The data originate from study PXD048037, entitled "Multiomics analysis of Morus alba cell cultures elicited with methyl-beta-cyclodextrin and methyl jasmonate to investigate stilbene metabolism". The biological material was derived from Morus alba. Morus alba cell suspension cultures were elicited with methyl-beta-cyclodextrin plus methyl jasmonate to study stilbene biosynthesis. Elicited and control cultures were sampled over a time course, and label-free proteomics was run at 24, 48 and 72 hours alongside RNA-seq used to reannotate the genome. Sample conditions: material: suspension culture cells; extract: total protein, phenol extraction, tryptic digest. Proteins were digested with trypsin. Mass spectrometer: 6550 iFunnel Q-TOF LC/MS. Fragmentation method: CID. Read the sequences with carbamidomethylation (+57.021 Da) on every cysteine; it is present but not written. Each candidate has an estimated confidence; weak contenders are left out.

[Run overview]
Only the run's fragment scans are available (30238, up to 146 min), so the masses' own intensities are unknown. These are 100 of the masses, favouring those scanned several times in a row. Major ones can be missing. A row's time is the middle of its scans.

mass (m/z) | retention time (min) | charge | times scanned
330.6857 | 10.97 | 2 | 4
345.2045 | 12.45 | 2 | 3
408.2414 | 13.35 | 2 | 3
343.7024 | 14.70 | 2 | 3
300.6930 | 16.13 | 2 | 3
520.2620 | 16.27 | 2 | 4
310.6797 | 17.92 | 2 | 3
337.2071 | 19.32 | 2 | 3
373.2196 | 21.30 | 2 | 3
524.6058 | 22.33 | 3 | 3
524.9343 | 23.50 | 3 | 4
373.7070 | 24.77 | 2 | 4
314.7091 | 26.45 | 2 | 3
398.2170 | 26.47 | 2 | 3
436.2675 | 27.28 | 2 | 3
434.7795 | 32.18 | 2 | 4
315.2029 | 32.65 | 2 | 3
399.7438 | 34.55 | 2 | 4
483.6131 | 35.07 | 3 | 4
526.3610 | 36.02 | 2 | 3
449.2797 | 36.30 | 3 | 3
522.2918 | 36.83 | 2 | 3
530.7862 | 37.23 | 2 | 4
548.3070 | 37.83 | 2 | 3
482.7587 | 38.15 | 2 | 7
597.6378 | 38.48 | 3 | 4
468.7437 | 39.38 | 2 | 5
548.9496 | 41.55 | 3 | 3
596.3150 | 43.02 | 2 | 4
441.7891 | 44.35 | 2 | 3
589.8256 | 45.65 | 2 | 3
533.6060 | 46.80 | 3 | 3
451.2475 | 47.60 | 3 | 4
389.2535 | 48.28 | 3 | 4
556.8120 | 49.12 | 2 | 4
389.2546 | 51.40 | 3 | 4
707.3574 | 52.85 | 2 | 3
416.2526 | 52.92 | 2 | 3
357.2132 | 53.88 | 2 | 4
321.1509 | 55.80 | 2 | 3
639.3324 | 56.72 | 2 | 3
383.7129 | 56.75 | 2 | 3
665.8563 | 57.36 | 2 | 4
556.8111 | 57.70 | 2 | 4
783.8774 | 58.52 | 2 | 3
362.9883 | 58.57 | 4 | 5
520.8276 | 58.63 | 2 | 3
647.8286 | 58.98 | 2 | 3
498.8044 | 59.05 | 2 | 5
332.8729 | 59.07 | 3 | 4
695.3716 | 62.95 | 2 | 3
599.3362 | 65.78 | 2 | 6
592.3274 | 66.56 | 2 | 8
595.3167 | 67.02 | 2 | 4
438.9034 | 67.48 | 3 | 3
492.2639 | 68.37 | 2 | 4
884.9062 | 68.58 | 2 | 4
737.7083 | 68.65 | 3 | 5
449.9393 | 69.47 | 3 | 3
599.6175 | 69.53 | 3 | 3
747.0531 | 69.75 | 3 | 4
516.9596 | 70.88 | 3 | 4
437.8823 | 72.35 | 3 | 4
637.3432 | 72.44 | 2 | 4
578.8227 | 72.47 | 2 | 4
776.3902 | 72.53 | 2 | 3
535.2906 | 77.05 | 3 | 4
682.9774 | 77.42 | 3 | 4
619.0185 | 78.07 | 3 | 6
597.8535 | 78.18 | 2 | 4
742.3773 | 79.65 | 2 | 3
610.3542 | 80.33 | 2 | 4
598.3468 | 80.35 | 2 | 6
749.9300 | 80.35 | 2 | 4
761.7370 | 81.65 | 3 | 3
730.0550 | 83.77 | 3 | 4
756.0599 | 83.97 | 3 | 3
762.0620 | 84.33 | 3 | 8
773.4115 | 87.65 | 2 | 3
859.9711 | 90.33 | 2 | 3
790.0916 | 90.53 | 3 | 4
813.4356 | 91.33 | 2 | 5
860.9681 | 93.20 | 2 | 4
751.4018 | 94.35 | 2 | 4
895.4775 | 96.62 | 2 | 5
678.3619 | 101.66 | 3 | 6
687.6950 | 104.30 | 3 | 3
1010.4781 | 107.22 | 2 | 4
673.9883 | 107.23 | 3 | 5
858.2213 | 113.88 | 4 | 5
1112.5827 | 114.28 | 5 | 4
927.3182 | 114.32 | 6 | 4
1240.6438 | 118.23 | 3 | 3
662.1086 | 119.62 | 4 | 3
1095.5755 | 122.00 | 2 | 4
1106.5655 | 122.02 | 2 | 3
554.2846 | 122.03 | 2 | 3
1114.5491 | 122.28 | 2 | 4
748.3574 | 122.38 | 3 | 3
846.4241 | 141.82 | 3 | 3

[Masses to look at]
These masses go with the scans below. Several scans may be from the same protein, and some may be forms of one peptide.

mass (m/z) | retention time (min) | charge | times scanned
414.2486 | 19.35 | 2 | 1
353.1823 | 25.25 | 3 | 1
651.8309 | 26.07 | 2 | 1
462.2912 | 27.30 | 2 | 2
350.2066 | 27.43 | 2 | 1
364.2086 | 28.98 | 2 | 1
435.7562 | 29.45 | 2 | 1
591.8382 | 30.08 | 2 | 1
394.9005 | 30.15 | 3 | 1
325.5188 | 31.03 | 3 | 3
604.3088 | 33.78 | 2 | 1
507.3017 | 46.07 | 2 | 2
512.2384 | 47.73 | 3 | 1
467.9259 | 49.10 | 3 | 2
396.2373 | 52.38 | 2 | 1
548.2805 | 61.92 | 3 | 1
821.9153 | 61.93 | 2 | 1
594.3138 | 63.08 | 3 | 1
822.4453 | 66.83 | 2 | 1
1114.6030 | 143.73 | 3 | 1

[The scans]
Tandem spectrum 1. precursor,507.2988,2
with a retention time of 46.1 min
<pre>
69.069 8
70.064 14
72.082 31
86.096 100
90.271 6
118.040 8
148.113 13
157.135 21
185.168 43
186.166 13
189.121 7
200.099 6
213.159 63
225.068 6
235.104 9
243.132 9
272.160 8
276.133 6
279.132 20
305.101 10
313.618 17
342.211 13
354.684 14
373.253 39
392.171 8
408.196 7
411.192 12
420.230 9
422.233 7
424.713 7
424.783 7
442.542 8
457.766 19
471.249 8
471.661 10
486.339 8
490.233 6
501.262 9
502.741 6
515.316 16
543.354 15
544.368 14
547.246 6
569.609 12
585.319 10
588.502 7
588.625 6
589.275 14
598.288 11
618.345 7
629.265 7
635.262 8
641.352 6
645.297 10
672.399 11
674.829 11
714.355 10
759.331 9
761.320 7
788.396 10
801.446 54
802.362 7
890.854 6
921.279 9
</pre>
Proposed peptide: VLEEGIVVR (90%)
Labelled peaks:
m/z 86.096: immonium L/I
m/z 213.159: b(2)
m/z 801.446: y(7)
m/z 185.168: a(2)
m/z 373.253: y(3)
m/z 72.082: immonium V
m/z 457.766: y(8)^2+
m/z 543.354: y(5)
m/z 672.399: y(6)
m/z 243.132: int LE
m/z 486.339: y(4)
m/z 471.249: b(4)
m/z 641.352: b(6)

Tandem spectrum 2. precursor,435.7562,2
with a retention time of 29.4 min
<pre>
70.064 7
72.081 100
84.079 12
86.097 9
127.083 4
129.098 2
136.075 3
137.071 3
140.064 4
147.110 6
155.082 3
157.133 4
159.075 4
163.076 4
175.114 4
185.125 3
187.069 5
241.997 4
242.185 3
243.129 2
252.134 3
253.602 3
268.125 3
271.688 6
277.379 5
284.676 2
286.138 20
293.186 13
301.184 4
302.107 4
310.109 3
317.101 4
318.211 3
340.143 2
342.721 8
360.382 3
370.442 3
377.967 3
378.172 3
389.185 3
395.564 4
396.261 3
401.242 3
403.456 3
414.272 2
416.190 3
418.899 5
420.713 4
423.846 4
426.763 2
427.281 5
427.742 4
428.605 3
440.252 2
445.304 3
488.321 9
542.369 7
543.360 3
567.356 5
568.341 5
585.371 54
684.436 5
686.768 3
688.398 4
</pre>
Proposed peptide: ADVPGLK(carb)K (85%) / other (15%)
Labelled peaks:
m/z 72.081: immonium V
m/z 585.371: y(5)
m/z 286.138: b(3)
m/z 293.186: y(5)^2+
m/z 84.079: immonium K-NH3
m/z 86.097: immonium L/I
m/z 488.321: y(4)
m/z 342.721: y(6)^2+
m/z 70.064: immonium P
m/z 147.110: y(1)
m/z 187.069: b(2)
m/z 568.341: y(5)-NH3
m/z 684.436: y(6)
m/z 301.184: y(2)-NH3
m/z 159.075: a(2)
m/z 318.211: y(2)
m/z 268.125: b(3)-H2O
m/z 155.082: int PG
m/z 414.272: y(3)-NH3
m/z 284.676: y(5)-NH3^2+

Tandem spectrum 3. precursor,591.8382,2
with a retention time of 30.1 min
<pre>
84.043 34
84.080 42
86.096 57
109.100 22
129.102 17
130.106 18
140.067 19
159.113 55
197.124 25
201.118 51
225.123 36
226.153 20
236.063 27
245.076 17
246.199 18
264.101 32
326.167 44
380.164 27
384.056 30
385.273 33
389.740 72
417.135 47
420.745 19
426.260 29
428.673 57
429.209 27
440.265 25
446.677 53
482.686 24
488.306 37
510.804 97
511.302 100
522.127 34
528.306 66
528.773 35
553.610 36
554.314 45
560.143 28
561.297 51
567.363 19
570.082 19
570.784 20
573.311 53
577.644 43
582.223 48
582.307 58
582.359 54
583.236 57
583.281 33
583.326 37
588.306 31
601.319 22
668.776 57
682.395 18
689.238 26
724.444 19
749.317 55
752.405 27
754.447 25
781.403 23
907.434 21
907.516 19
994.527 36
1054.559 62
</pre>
Proposed peptide: KPEVKPVEISG (98%)
Labelled peaks:
m/z 511.302: b(9)^2+ 13C
m/z 510.804: b(9)^2+
m/z 389.740: b(7)^2+
m/z 1054.559: y(10)
m/z 86.096: immonium L/I
m/z 582.359: b(5)
m/z 554.314: b(10)^2+
m/z 326.167: int PEV
m/z 84.080: immonium K-NH3
m/z 583.326: parent-NH3^2+
m/z 84.043: immonium E-H2O
m/z 601.319: y(6)
m/z 226.153: b(2)
m/z 907.516: b(8)

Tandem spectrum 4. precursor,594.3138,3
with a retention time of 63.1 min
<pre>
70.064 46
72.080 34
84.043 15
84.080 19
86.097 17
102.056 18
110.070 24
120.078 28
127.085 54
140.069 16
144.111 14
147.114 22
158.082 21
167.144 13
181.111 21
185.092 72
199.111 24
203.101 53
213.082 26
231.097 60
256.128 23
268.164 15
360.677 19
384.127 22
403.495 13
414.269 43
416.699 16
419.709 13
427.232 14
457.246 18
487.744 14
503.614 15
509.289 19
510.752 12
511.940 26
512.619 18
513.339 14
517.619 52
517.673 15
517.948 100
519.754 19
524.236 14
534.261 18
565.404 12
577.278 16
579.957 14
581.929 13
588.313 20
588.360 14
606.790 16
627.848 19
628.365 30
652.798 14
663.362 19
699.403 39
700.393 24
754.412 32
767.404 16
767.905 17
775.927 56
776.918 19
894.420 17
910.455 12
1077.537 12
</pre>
Proposed peptide: ETPEAHVFK(carb)ADVPGLK (40%) / other (60%)
Labelled peaks:
m/z 231.097: b(2)
m/z 203.101: a(2)
m/z 517.619: y(14)^3+
m/z 70.064: immonium P
m/z 414.269: y(4)
m/z 699.403: y(7)
m/z 72.080: immonium V
m/z 628.365: y(6)
m/z 120.078: immonium F
m/z 110.070: immonium H
m/z 147.114: y(1)
m/z 588.313: parent-H2O^3+
m/z 509.289: y(9)^2+
m/z 84.080: immonium K-NH3
m/z 102.056: a(1)
m/z 86.097: immonium L/I
m/z 767.905: y(14)-NH3^2+ 13C
m/z 767.404: y(14)-NH3^2+
m/z 268.164: int PGL
m/z 84.043: immonium E-H2O
m/z 513.339: y(5)

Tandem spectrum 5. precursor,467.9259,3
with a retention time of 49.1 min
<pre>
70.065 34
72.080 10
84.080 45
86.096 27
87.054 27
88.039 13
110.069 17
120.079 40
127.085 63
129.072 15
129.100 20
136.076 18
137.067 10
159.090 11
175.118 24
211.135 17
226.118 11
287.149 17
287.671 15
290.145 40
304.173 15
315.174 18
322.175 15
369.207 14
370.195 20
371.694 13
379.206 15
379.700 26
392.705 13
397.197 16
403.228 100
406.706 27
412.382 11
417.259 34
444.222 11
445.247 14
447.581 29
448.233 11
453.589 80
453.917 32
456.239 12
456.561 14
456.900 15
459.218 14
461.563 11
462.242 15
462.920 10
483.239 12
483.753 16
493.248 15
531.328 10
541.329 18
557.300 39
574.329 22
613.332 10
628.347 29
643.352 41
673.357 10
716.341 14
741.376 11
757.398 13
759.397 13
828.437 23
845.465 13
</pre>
Proposed peptide: FRLPENAK(carb)IDR (90%)
Labelled peaks:
m/z 403.228: y(3)
m/z 643.352: b(5)
m/z 120.079: immonium F
m/z 290.145: y(2)
m/z 557.300: y(4)-NH3
m/z 417.259: b(3)
m/z 70.065: immonium P
m/z 628.347: y(5)-NH3
m/z 86.096: immonium L/I
m/z 87.054: immonium N
m/z 175.118: y(1)
m/z 828.437: b(7)
m/z 574.329: y(4)
m/z 370.195: b(6)-H2O^2+
m/z 287.149: b(2)-NH3
m/z 379.206: b(6)^2+
m/z 462.242: parent-NH3^3+
m/z 493.248: y(8)^2+
m/z 287.671: y(4)^2+
m/z 304.173: b(2)
m/z 759.397: y(6)
m/z 757.398: b(6)
m/z 88.039: immonium D
m/z 371.694: y(6)-NH3^2+

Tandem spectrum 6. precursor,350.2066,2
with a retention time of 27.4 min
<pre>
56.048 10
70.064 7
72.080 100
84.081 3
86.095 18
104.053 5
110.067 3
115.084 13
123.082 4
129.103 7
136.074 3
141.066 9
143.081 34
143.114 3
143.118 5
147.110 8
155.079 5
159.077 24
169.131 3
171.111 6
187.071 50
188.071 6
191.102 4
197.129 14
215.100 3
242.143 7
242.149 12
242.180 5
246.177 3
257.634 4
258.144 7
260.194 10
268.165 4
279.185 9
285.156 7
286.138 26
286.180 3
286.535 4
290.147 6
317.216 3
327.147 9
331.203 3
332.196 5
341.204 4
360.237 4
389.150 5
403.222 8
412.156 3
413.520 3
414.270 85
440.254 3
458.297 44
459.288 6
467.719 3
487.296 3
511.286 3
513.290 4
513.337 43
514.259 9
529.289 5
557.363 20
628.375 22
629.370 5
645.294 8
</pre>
Compared with scan 2, this peptide measures about 171.10 Da lighter. Shared peaks include scan 2's b(2), b(3) and y(1). Shifted by that mass: scan 2's y(4) to 317.216 (y(3) here), y(5) to 414.270 (y(4) here), y(6) to 513.337 (y(5) here).
Proposed peptide: ADVPGLK (98%)
Labelled peaks:
m/z 72.080: immonium V
m/z 414.270: y(4)
m/z 187.071: b(2)
m/z 513.337: y(5)
m/z 286.138: b(3)
m/z 159.077: a(2)
m/z 628.375: y(6)
m/z 86.095: immonium L/I
m/z 197.129: int VP
m/z 260.194: y(2)
m/z 147.110: y(1)
m/z 258.144: a(3)
m/z 70.064: immonium P
m/z 129.103: y(1)-H2O
m/z 171.111: int GL
m/z 143.118: int GL-CO
m/z 268.165: int PGL
m/z 341.204: parent-H2O^2+
m/z 215.100: int DV
m/z 317.216: y(3)
m/z 84.081: immonium K-NH3
m/z 169.131: int VP-CO

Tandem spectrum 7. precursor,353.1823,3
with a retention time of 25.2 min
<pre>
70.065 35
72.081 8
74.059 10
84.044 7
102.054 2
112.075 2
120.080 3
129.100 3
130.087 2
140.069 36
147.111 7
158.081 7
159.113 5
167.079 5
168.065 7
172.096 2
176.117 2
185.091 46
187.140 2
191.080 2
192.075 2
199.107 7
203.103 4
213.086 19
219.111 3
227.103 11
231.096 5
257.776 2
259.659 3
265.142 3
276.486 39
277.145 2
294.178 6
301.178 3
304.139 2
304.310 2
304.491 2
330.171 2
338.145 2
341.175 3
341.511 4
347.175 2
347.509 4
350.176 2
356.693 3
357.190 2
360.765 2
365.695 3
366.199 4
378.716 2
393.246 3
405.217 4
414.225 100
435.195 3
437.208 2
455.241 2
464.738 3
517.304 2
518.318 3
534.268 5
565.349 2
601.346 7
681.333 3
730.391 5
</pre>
Proposed peptide: ETPEAHVFK (99%)
Labelled peaks:
m/z 414.225: y(7)^2+
m/z 276.486: y(7)^3+
m/z 70.065: immonium P
m/z 213.086: b(2)-H2O
m/z 227.103: int PE
m/z 74.059: y(1)^2+
m/z 72.081: immonium V
m/z 147.111: y(1)
m/z 199.107: int TP
m/z 84.044: immonium E-H2O
m/z 601.346: y(5)
m/z 294.178: y(2)
m/z 231.096: b(2)
m/z 730.391: y(6)
m/z 347.509: parent-NH3^3+
m/z 405.217: y(7)-H2O^2+
m/z 203.103: a(2)
m/z 435.195: int PEAH
m/z 356.693: y(6)-H2O^2+
m/z 129.100: y(1)-H2O
m/z 681.333: int PEAHVF
m/z 464.738: y(8)^2+
m/z 120.080: immonium F
m/z 393.246: y(3)
m/z 301.178: y(5)^2+
m/z 365.695: y(6)^2+
m/z 102.054: a(1)
m/z 338.145: int EAH
m/z 437.208: int EAHV
m/z 357.190: y(6)-NH3^2+
m/z 347.175: parent-H2O^3+
m/z 130.087: y(1)-NH3

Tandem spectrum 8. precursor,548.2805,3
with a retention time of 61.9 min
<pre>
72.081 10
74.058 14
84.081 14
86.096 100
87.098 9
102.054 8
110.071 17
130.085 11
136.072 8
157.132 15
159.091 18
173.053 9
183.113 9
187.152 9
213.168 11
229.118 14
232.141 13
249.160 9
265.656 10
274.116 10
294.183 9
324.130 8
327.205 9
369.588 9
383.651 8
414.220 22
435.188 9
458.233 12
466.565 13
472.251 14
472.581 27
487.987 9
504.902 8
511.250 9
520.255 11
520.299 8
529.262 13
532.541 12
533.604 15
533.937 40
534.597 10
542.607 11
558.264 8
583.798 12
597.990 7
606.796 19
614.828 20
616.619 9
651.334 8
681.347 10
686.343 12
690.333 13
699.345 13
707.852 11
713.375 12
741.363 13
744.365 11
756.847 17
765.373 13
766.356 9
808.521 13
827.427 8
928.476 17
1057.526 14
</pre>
Relative to scan 7, the neutral mass is about 585.29 Da heavier. The peaks in common include scan 7's y(1)^2+, y(2) and y(7)^2+.
Proposed peptide: IDWK(carb)ETPEAHVFK (90%)
Labelled peaks:
m/z 86.096: immonium L/I
m/z 414.220: y(7)^2+
m/z 614.828: y(10)^2+
m/z 159.091: immonium W
m/z 110.071: immonium H
m/z 928.476: y(8)
m/z 756.847: y(12)-NH3^2+
m/z 229.118: b(2)
m/z 84.081: immonium K-NH3
m/z 74.058: y(1)^2+
m/z 1057.526: y(9)
m/z 699.345: y(11)-NH3^2+
m/z 765.373: y(12)^2+
m/z 529.262: y(9)^2+
m/z 713.375: y(6)-NH3
m/z 130.085: y(1)-NH3
m/z 707.852: y(11)^2+
m/z 542.607: parent-NH3^3+
m/z 520.255: y(9)-H2O^2+
m/z 72.081: immonium V
m/z 265.656: y(4)^2+
m/z 87.098: immonium L/I 13C
m/z 294.183: y(2)
m/z 827.427: y(7)
m/z 102.054: immonium E

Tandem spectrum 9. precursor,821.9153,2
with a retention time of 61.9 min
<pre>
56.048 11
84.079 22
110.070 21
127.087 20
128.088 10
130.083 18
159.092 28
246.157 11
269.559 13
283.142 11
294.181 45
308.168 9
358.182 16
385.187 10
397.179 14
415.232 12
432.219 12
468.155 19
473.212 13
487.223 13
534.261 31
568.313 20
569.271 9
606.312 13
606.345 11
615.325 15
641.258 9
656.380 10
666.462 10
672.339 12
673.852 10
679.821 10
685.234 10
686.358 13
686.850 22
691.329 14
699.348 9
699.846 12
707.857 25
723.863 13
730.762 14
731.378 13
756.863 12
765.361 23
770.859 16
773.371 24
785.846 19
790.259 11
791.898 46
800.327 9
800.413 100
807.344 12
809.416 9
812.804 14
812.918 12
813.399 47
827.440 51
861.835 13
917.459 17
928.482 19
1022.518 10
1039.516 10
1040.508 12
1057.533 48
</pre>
Same neutral mass as scan 8, at another charge and at about the same time. Shared peaks include scan 8's y(2), y(7), y(8), y(9), y(11)^2+ and y(12)^2+.
Proposed peptide: IDWK(carb)ETPEAHVFK (90%)
Labelled peaks:
m/z 827.440: y(7)
m/z 1057.533: y(9)
m/z 813.399: parent-NH3^2+
m/z 294.181: y(2)
m/z 159.092: immonium W
m/z 707.857: y(11)^2+
m/z 765.361: y(12)^2+
m/z 84.079: immonium K-NH3
m/z 110.070: immonium H
m/z 928.482: y(8)
m/z 397.179: b(3)-H2O
m/z 606.312: y(10)-NH3^2+
m/z 473.212: int DWK(carb)
m/z 1040.508: y(9)-NH3
m/z 699.846: y(11)-NH3^2+ 13C
m/z 756.863: y(12)-NH3^2+
m/z 812.918: parent-H2O^2+
m/z 1039.516: y(9)-H2O
m/z 569.271: b(4)-NH3
m/z 699.348: y(11)-NH3^2+
m/z 308.168: int AHV
m/z 809.416: y(7)-H2O

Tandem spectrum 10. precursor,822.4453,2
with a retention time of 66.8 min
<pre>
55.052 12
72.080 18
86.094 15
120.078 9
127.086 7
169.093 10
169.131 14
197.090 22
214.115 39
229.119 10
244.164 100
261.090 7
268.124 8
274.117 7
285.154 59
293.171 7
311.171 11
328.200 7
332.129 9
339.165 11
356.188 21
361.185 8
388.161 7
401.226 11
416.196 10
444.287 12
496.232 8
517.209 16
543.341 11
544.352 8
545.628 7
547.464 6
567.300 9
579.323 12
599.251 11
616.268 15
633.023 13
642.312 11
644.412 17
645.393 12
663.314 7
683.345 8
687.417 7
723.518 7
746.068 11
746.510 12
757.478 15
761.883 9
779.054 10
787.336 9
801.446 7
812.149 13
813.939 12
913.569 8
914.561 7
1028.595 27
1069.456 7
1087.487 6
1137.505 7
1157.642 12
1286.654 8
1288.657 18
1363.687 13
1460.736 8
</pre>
Proposed peptide: (fo)-VSAAMENGVLTVTVPK (30%) / VS(fo)AAMENGVLTVTVPK (10%) / other (60%)
Positional isomers that this scan does not fully resolve.
Labelled peaks (best match):
m/z 244.164: y(2)
m/z 197.090: b(2)-H2O
m/z 72.080: immonium V
m/z 86.094: immonium L/I
m/z 757.478: y(7)
m/z 339.165: b(4)-H2O
m/z 599.251: b(6)-H2O
m/z 913.569: y(9)

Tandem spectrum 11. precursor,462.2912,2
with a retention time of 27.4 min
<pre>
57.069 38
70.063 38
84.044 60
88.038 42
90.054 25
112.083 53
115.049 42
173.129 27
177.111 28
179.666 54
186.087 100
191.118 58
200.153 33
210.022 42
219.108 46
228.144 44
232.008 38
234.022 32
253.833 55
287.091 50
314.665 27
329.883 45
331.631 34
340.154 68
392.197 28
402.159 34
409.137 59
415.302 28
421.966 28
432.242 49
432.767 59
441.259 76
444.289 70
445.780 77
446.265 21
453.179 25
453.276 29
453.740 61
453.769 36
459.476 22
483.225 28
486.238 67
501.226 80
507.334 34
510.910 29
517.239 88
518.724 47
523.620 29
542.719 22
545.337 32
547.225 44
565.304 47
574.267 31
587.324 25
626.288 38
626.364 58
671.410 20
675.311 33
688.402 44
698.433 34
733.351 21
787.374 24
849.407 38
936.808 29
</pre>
Proposed peptide: RAPPLLTR (60%) / other (40%)
Labelled peaks:
m/z 228.144: b(2)
m/z 70.063: immonium P
m/z 200.153: a(2)

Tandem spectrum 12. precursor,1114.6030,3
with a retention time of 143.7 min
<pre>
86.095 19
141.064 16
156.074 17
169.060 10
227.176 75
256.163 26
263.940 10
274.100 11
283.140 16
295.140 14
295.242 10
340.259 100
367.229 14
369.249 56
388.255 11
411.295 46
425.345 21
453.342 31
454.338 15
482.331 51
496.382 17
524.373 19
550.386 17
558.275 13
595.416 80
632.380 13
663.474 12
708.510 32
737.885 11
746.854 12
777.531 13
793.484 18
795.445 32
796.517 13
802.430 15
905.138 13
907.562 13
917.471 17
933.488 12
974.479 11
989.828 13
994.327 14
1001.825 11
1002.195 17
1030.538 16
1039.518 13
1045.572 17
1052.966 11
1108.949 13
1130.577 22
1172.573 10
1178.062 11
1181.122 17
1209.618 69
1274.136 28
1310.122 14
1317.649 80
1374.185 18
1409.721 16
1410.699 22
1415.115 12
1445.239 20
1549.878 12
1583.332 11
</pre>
Proposed peptide: ILLLAALSEGTTVLDNLLDSEDIHYMLGALK (99%)
Labelled peaks:
m/z 340.259: b(3)
m/z 1317.649: y(24)^2+
m/z 595.416: b(6)
m/z 227.176: b(2)
m/z 1209.618: y(22)^2+
m/z 369.249: int LLAA
m/z 411.295: int LLLA
m/z 708.510: b(7)
m/z 795.445: y(7)
m/z 453.342: b(4)
m/z 1274.136: y(23)^2+
m/z 256.163: int LAA
m/z 1130.577: y(20)^2+
m/z 1445.239: y(27)^2+
m/z 524.373: b(5)
m/z 86.095: immonium L/I
m/z 1374.185: y(25)^2+
m/z 1181.122: y(21)^2+
m/z 1045.572: y(9)
m/z 496.382: a(5)
m/z 1409.721: y(26)^2+
m/z 1030.538: y(18)^2+
m/z 777.531: b(8)-H2O
m/z 632.380: y(6)
m/z 388.255: y(4)
m/z 1172.573: y(21)-NH3^2+

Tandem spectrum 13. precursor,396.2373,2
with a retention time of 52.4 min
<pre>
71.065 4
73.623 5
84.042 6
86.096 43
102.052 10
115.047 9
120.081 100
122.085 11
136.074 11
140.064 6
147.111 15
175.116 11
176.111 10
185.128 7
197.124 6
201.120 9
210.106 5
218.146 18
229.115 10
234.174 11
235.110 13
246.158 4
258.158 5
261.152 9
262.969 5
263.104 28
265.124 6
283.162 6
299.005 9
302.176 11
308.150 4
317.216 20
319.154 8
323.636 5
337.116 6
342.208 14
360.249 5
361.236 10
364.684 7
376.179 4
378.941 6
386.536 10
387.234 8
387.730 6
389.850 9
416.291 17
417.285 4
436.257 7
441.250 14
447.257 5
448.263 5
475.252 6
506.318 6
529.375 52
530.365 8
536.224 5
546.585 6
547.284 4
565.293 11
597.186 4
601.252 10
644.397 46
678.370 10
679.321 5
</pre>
Proposed peptide: FDLVVAK (99%)
Labelled peaks:
m/z 120.081: immonium F
m/z 529.375: y(5)
m/z 644.397: y(6)
m/z 86.096: immonium L/I
m/z 263.104: b(2)
m/z 317.216: y(3)
m/z 218.146: y(2)
m/z 416.291: y(4)
m/z 147.111: y(1)
m/z 235.110: a(2)
m/z 201.120: y(2)-NH3
m/z 387.234: parent-H2O^2+
m/z 387.730: parent-NH3^2+
m/z 475.252: b(4)
m/z 447.257: a(4)

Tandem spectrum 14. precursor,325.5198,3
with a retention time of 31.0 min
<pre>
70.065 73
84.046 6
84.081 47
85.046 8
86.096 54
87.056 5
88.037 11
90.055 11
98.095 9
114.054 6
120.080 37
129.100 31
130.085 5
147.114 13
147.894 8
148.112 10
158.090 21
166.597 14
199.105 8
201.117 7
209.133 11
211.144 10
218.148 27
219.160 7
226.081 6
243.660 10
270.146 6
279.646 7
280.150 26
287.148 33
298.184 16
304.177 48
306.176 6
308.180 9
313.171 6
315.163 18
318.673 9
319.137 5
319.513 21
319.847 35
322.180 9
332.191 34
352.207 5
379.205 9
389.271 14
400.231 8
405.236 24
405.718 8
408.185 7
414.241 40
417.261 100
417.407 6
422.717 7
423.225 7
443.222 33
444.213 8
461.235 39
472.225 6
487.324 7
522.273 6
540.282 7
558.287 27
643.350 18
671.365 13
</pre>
Against scan 5, the neutral mass is about 427.22 Da lighter. Recurring here: scan 5's b(2), b(3), b(5) and b(6)^2+. Shifted by that mass, divided by the ion's charge: scan 5's y(4) to 147.114 (y(1) here), y(8)^2+ to 279.646 (y(5)^2+ here).
Proposed peptide: FRLPENAK (99%)
Labelled peaks:
m/z 417.261: b(3)
m/z 70.065: immonium P
m/z 86.096: immonium L/I
m/z 304.177: b(2)
m/z 84.081: immonium K-NH3
m/z 414.241: y(7)^2+
m/z 461.235: y(4)
m/z 120.080: immonium F
m/z 319.847: parent-NH3^3+
m/z 332.191: y(3)
m/z 287.148: b(2)-NH3
m/z 443.222: y(4)-H2O
m/z 558.287: y(5)
m/z 218.148: y(2)
m/z 405.236: y(7)-H2O^2+
m/z 158.090: y(3)-NH3^2+
m/z 319.513: parent-H2O^3+
m/z 643.350: b(5)
m/z 315.163: y(3)-NH3
m/z 389.271: a(3)
m/z 166.597: y(3)^2+
m/z 147.114: y(1)
m/z 671.365: y(6)
m/z 209.133: b(3)^2+
m/z 211.144: int LP
m/z 322.180: b(5)^2+
m/z 379.205: b(6)^2+
m/z 400.231: b(3)-NH3
m/z 444.213: y(4)-NH3
m/z 405.718: b(7)-H2O^2+
m/z 279.646: y(5)^2+
m/z 540.282: y(5)-H2O
m/z 313.171: b(5)-H2O^2+
m/z 87.056: immonium N
m/z 130.085: y(1)-NH3

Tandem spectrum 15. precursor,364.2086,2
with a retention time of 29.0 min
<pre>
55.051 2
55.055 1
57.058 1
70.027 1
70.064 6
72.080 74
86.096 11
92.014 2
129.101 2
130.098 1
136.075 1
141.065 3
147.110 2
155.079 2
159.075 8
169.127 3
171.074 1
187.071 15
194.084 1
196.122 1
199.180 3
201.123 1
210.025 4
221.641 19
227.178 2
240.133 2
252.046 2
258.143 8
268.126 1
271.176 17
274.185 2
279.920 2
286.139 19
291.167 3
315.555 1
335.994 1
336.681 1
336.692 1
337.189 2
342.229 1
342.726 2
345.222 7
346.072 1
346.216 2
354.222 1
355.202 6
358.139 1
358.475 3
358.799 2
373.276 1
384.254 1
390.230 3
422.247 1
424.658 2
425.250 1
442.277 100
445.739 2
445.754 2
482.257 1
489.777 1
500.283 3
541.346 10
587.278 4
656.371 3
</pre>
Proposed peptide: ADVPGLR (90%)
Labelled peaks:
m/z 442.277: y(4)
m/z 72.080: immonium V
m/z 221.641: y(4)^2+
m/z 286.139: b(3)
m/z 271.176: y(5)^2+
m/z 187.071: b(2)
m/z 86.096: immonium L/I
m/z 541.346: y(5)
m/z 159.075: a(2)
m/z 258.143: a(3)
m/z 345.222: y(3)
m/z 355.202: parent-H2O^2+
m/z 70.064: immonium P
m/z 656.371: y(6)
m/z 425.250: y(4)-NH3
m/z 268.126: b(3)-H2O

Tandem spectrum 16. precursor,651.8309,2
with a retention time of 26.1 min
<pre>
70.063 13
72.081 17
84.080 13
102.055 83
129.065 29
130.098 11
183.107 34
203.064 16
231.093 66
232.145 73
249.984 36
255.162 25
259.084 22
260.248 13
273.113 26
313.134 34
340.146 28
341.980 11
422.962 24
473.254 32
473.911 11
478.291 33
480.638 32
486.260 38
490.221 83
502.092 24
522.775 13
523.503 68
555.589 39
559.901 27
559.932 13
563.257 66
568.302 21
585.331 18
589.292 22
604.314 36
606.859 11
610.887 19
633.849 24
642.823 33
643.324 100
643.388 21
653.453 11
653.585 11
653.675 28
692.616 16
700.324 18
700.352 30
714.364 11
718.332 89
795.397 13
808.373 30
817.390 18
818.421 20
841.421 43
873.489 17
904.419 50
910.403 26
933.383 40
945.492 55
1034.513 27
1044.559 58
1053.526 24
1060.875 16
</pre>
Proposed peptide: EEVKVEVEEGR (99%)
Labelled peaks:
m/z 643.324: parent-NH3^2+
m/z 718.332: y(6)
m/z 490.221: y(4)
m/z 102.055: a(1)
m/z 232.145: y(2)
m/z 231.093: a(2)
m/z 1044.559: y(9)
m/z 945.492: y(8)
m/z 486.260: b(4)
m/z 642.823: parent-H2O^2+
m/z 473.254: y(8)^2+
m/z 340.146: b(3)-H2O
m/z 1053.526: b(9)-H2O
m/z 589.292: y(5)
m/z 568.302: b(5)-NH3
m/z 817.390: y(7)
m/z 700.324: y(6)-H2O
m/z 585.331: b(5)
m/z 72.081: immonium V
m/z 84.080: immonium K-NH3
m/z 714.364: b(6)

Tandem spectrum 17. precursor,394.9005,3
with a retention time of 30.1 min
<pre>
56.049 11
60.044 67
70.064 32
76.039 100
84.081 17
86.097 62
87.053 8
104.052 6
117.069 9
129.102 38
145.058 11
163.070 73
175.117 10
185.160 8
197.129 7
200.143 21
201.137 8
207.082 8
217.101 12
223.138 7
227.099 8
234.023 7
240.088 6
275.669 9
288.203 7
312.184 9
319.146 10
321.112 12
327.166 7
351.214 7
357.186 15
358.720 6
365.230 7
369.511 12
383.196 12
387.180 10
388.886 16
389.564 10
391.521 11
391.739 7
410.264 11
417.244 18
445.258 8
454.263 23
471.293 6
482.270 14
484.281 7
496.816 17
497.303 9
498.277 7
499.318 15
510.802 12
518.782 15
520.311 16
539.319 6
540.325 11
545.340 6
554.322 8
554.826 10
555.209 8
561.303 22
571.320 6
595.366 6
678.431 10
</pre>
Proposed peptide: KPEVKPVEISG (85%) / other (15%)
Labelled peaks:
m/z 76.039: y(1)
m/z 163.070: y(2)
m/z 60.044: immonium S
m/z 86.097: immonium L/I
m/z 70.064: immonium P
m/z 454.263: b(4)
m/z 84.081: immonium K-NH3
m/z 388.886: parent-H2O^3+
m/z 518.782: y(10)-H2O^2+
m/z 510.802: b(9)^2+
m/z 145.058: y(2)-H2O
m/z 387.180: y(4)-H2O
m/z 554.826: b(10)^2+ 13C
m/z 554.322: b(10)^2+
m/z 445.258: b(8)-H2O^2+

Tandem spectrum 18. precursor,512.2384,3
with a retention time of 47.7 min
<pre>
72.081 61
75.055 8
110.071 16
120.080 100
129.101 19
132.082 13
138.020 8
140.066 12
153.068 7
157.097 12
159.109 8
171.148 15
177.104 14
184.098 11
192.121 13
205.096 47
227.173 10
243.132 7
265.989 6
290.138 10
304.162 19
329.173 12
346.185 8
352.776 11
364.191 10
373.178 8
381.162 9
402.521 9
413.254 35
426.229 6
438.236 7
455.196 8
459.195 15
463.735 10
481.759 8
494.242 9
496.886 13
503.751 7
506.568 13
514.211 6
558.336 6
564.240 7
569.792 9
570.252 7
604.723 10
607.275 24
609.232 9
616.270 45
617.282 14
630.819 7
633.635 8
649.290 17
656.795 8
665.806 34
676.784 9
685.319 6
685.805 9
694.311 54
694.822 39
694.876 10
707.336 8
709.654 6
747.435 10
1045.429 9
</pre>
Proposed peptide: FGVSVEHTDSWDR (90%)
Labelled peaks:
m/z 120.080: immonium F
m/z 72.081: immonium V
m/z 694.311: y(12)^2+
m/z 205.096: b(2)
m/z 616.270: y(10)^2+
m/z 665.806: y(11)^2+
m/z 129.101: int GV-CO
m/z 304.162: b(3)
m/z 110.071: immonium H
m/z 459.195: y(3)-NH3
m/z 177.104: a(2)
m/z 157.097: int GV
m/z 685.805: y(12)-NH3^2+
m/z 381.162: y(6)-H2O^2+
m/z 1045.429: y(8)
m/z 656.795: y(11)-H2O^2+
m/z 564.240: y(9)-NH3^2+
m/z 685.319: y(12)-H2O^2+
m/z 514.211: y(8)-H2O^2+

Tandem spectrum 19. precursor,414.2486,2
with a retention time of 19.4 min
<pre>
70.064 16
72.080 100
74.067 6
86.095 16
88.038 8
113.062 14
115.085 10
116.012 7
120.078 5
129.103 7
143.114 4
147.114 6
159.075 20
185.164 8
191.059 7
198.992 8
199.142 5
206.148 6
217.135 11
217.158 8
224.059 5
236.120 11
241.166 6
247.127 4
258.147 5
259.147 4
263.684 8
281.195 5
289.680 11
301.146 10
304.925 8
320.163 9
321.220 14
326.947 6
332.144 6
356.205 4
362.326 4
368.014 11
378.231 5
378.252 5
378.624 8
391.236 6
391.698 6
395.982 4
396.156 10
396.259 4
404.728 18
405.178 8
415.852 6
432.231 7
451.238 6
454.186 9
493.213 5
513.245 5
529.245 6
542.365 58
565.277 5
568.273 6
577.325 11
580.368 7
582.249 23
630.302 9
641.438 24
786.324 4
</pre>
Against scan 2, the neutral mass is about 43.02 Da lighter. Recurring here: scan 2's y(1). Moved by the same mass, divided by the ion's charge: that scan's y(5) to 542.365, y(6)^2+ to 321.220.
Proposed peptide: ADVPGLKK (80%) / other (20%)
Labelled peaks:
m/z 72.080: immonium V
m/z 542.365: y(5)
m/z 641.438: y(6)
m/z 159.075: a(2)
m/z 70.064: immonium P
m/z 86.095: immonium L/I
m/z 321.220: y(6)^2+
m/z 88.038: immonium D
m/z 129.103: y(1)-H2O
m/z 147.114: y(1)
m/z 258.147: a(3)
m/z 396.259: int PGLK

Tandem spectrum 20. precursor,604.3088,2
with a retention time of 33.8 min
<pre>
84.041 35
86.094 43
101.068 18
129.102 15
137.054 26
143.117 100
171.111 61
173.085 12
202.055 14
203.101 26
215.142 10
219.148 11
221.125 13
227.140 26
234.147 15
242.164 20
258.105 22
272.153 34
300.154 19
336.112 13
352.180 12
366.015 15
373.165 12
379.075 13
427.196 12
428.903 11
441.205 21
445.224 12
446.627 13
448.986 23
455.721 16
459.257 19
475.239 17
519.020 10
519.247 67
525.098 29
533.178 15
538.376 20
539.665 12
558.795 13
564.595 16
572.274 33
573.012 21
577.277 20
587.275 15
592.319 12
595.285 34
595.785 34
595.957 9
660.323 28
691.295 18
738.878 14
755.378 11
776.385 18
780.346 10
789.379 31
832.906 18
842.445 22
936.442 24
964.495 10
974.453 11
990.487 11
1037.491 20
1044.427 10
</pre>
Proposed peptide: GITFENSAGPSK (90%)
Labelled peaks:
m/z 143.117: a(2)
m/z 519.247: y(10)^2+
m/z 171.111: b(2)
m/z 86.094: immonium L/I
m/z 595.785: parent-NH3^2+
m/z 595.285: parent-H2O^2+
m/z 789.379: y(8)
m/z 660.323: y(7)
m/z 936.442: y(9)
m/z 1037.491: y(10)
m/z 459.257: y(5)
m/z 129.102: y(1)-H2O
m/z 234.147: y(2)
m/z 974.453: b(10)

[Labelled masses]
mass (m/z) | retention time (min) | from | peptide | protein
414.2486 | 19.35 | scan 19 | ADVPGLKK (uncertain) | Uncharacterized protein (W9T1P1), if the peptide is right
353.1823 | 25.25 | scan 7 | ETPEAHVFK | SHSP domain-containing protein (W9QP55)
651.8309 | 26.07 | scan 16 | EEVKVEVEEGR | Uncharacterized protein (W9T1P1)
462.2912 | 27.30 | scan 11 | RAPPLLTR (uncertain) | ureG, if the peptide is right
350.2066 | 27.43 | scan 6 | ADVPGLK | Uncharacterized protein (W9T1P1)
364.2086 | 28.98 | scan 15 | ADVPGLR | SHSP domain-containing protein (W9QP55)
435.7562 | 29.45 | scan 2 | ADVPGLK(carb)K | Uncharacterized protein (W9T1P1)
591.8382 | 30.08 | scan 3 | KPEVKPVEISG | Uncharacterized protein (W9T1P1)
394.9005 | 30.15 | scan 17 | KPEVKPVEISG | Uncharacterized protein (W9T1P1)
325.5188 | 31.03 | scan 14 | FRLPENAK | SHSP domain-containing protein (W9QP55)
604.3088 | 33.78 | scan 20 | GITFENSAGPSK | Pectinesterase (W9QFI6)
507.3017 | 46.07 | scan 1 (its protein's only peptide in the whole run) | VLEEGIVVR | Peroxisomal fatty acid beta-oxidation multifunctional protein AIM1 (W9RPA6) (rests on one peptide)
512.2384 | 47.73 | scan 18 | FGVSVEHTDSWDR | 3-phosphoshikimate 1-carboxyvinyltransferase (W9RXC5)
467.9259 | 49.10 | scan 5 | FRLPENAK(carb)IDR | SHSP domain-containing protein (W9QP55)
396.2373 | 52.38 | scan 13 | FDLVVAK | Pectinesterase (W9QFI6)
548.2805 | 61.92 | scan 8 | IDWK(carb)ETPEAHVFK | SHSP domain-containing protein (W9QP55)
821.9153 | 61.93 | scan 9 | IDWK(carb)ETPEAHVFK | SHSP domain-containing protein (W9QP55)
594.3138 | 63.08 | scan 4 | ETPEAHVFK(carb)ADVPGLK (only a guess) | Uncharacterized protein (W9T1P1), if the peptide is right
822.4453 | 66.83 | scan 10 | (fo)-VSAAMENGVLTVTVPK (only a guess) | SHSP domain-containing protein (W9QP55), if the peptide is right
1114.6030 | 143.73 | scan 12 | ILLLAALSEGTTVLDNLLDSEDIHYMLGALK | 3-phosphoshikimate 1-carboxyvinyltransferase (W9RXC5)

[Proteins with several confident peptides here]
- Scans 2, 3, 6, 16 and 17: 4 peptides of Uncharacterized protein (L484_000338, W9T1P1, Morus notabilis). These scans cover residues 66-84 and 151-161 of its 161 residues. Scans 4 and 19 may belong here too.
- Scans 5, 7, 8, 9, 14 and 15: 5 peptides of SHSP domain-containing protein (L484_006034, W9QP55, Morus notabilis). These scans cover residues 58-77 and 122-132 of its 164 residues. Scan 10 may belong here too.
- Scans 12 and 18: 2 peptides of 3-phosphoshikimate 1-carboxyvinyltransferase (L484_025581, W9RXC5, Morus notabilis). These scans cover residues 110-140 and 301-313 of its 525 residues.
- Scans 13 and 20: 2 peptides of Pectinesterase (L484_011120, W9QFI6, Morus notabilis). These scans cover residues 175-181 and 333-344 of its 553 residues.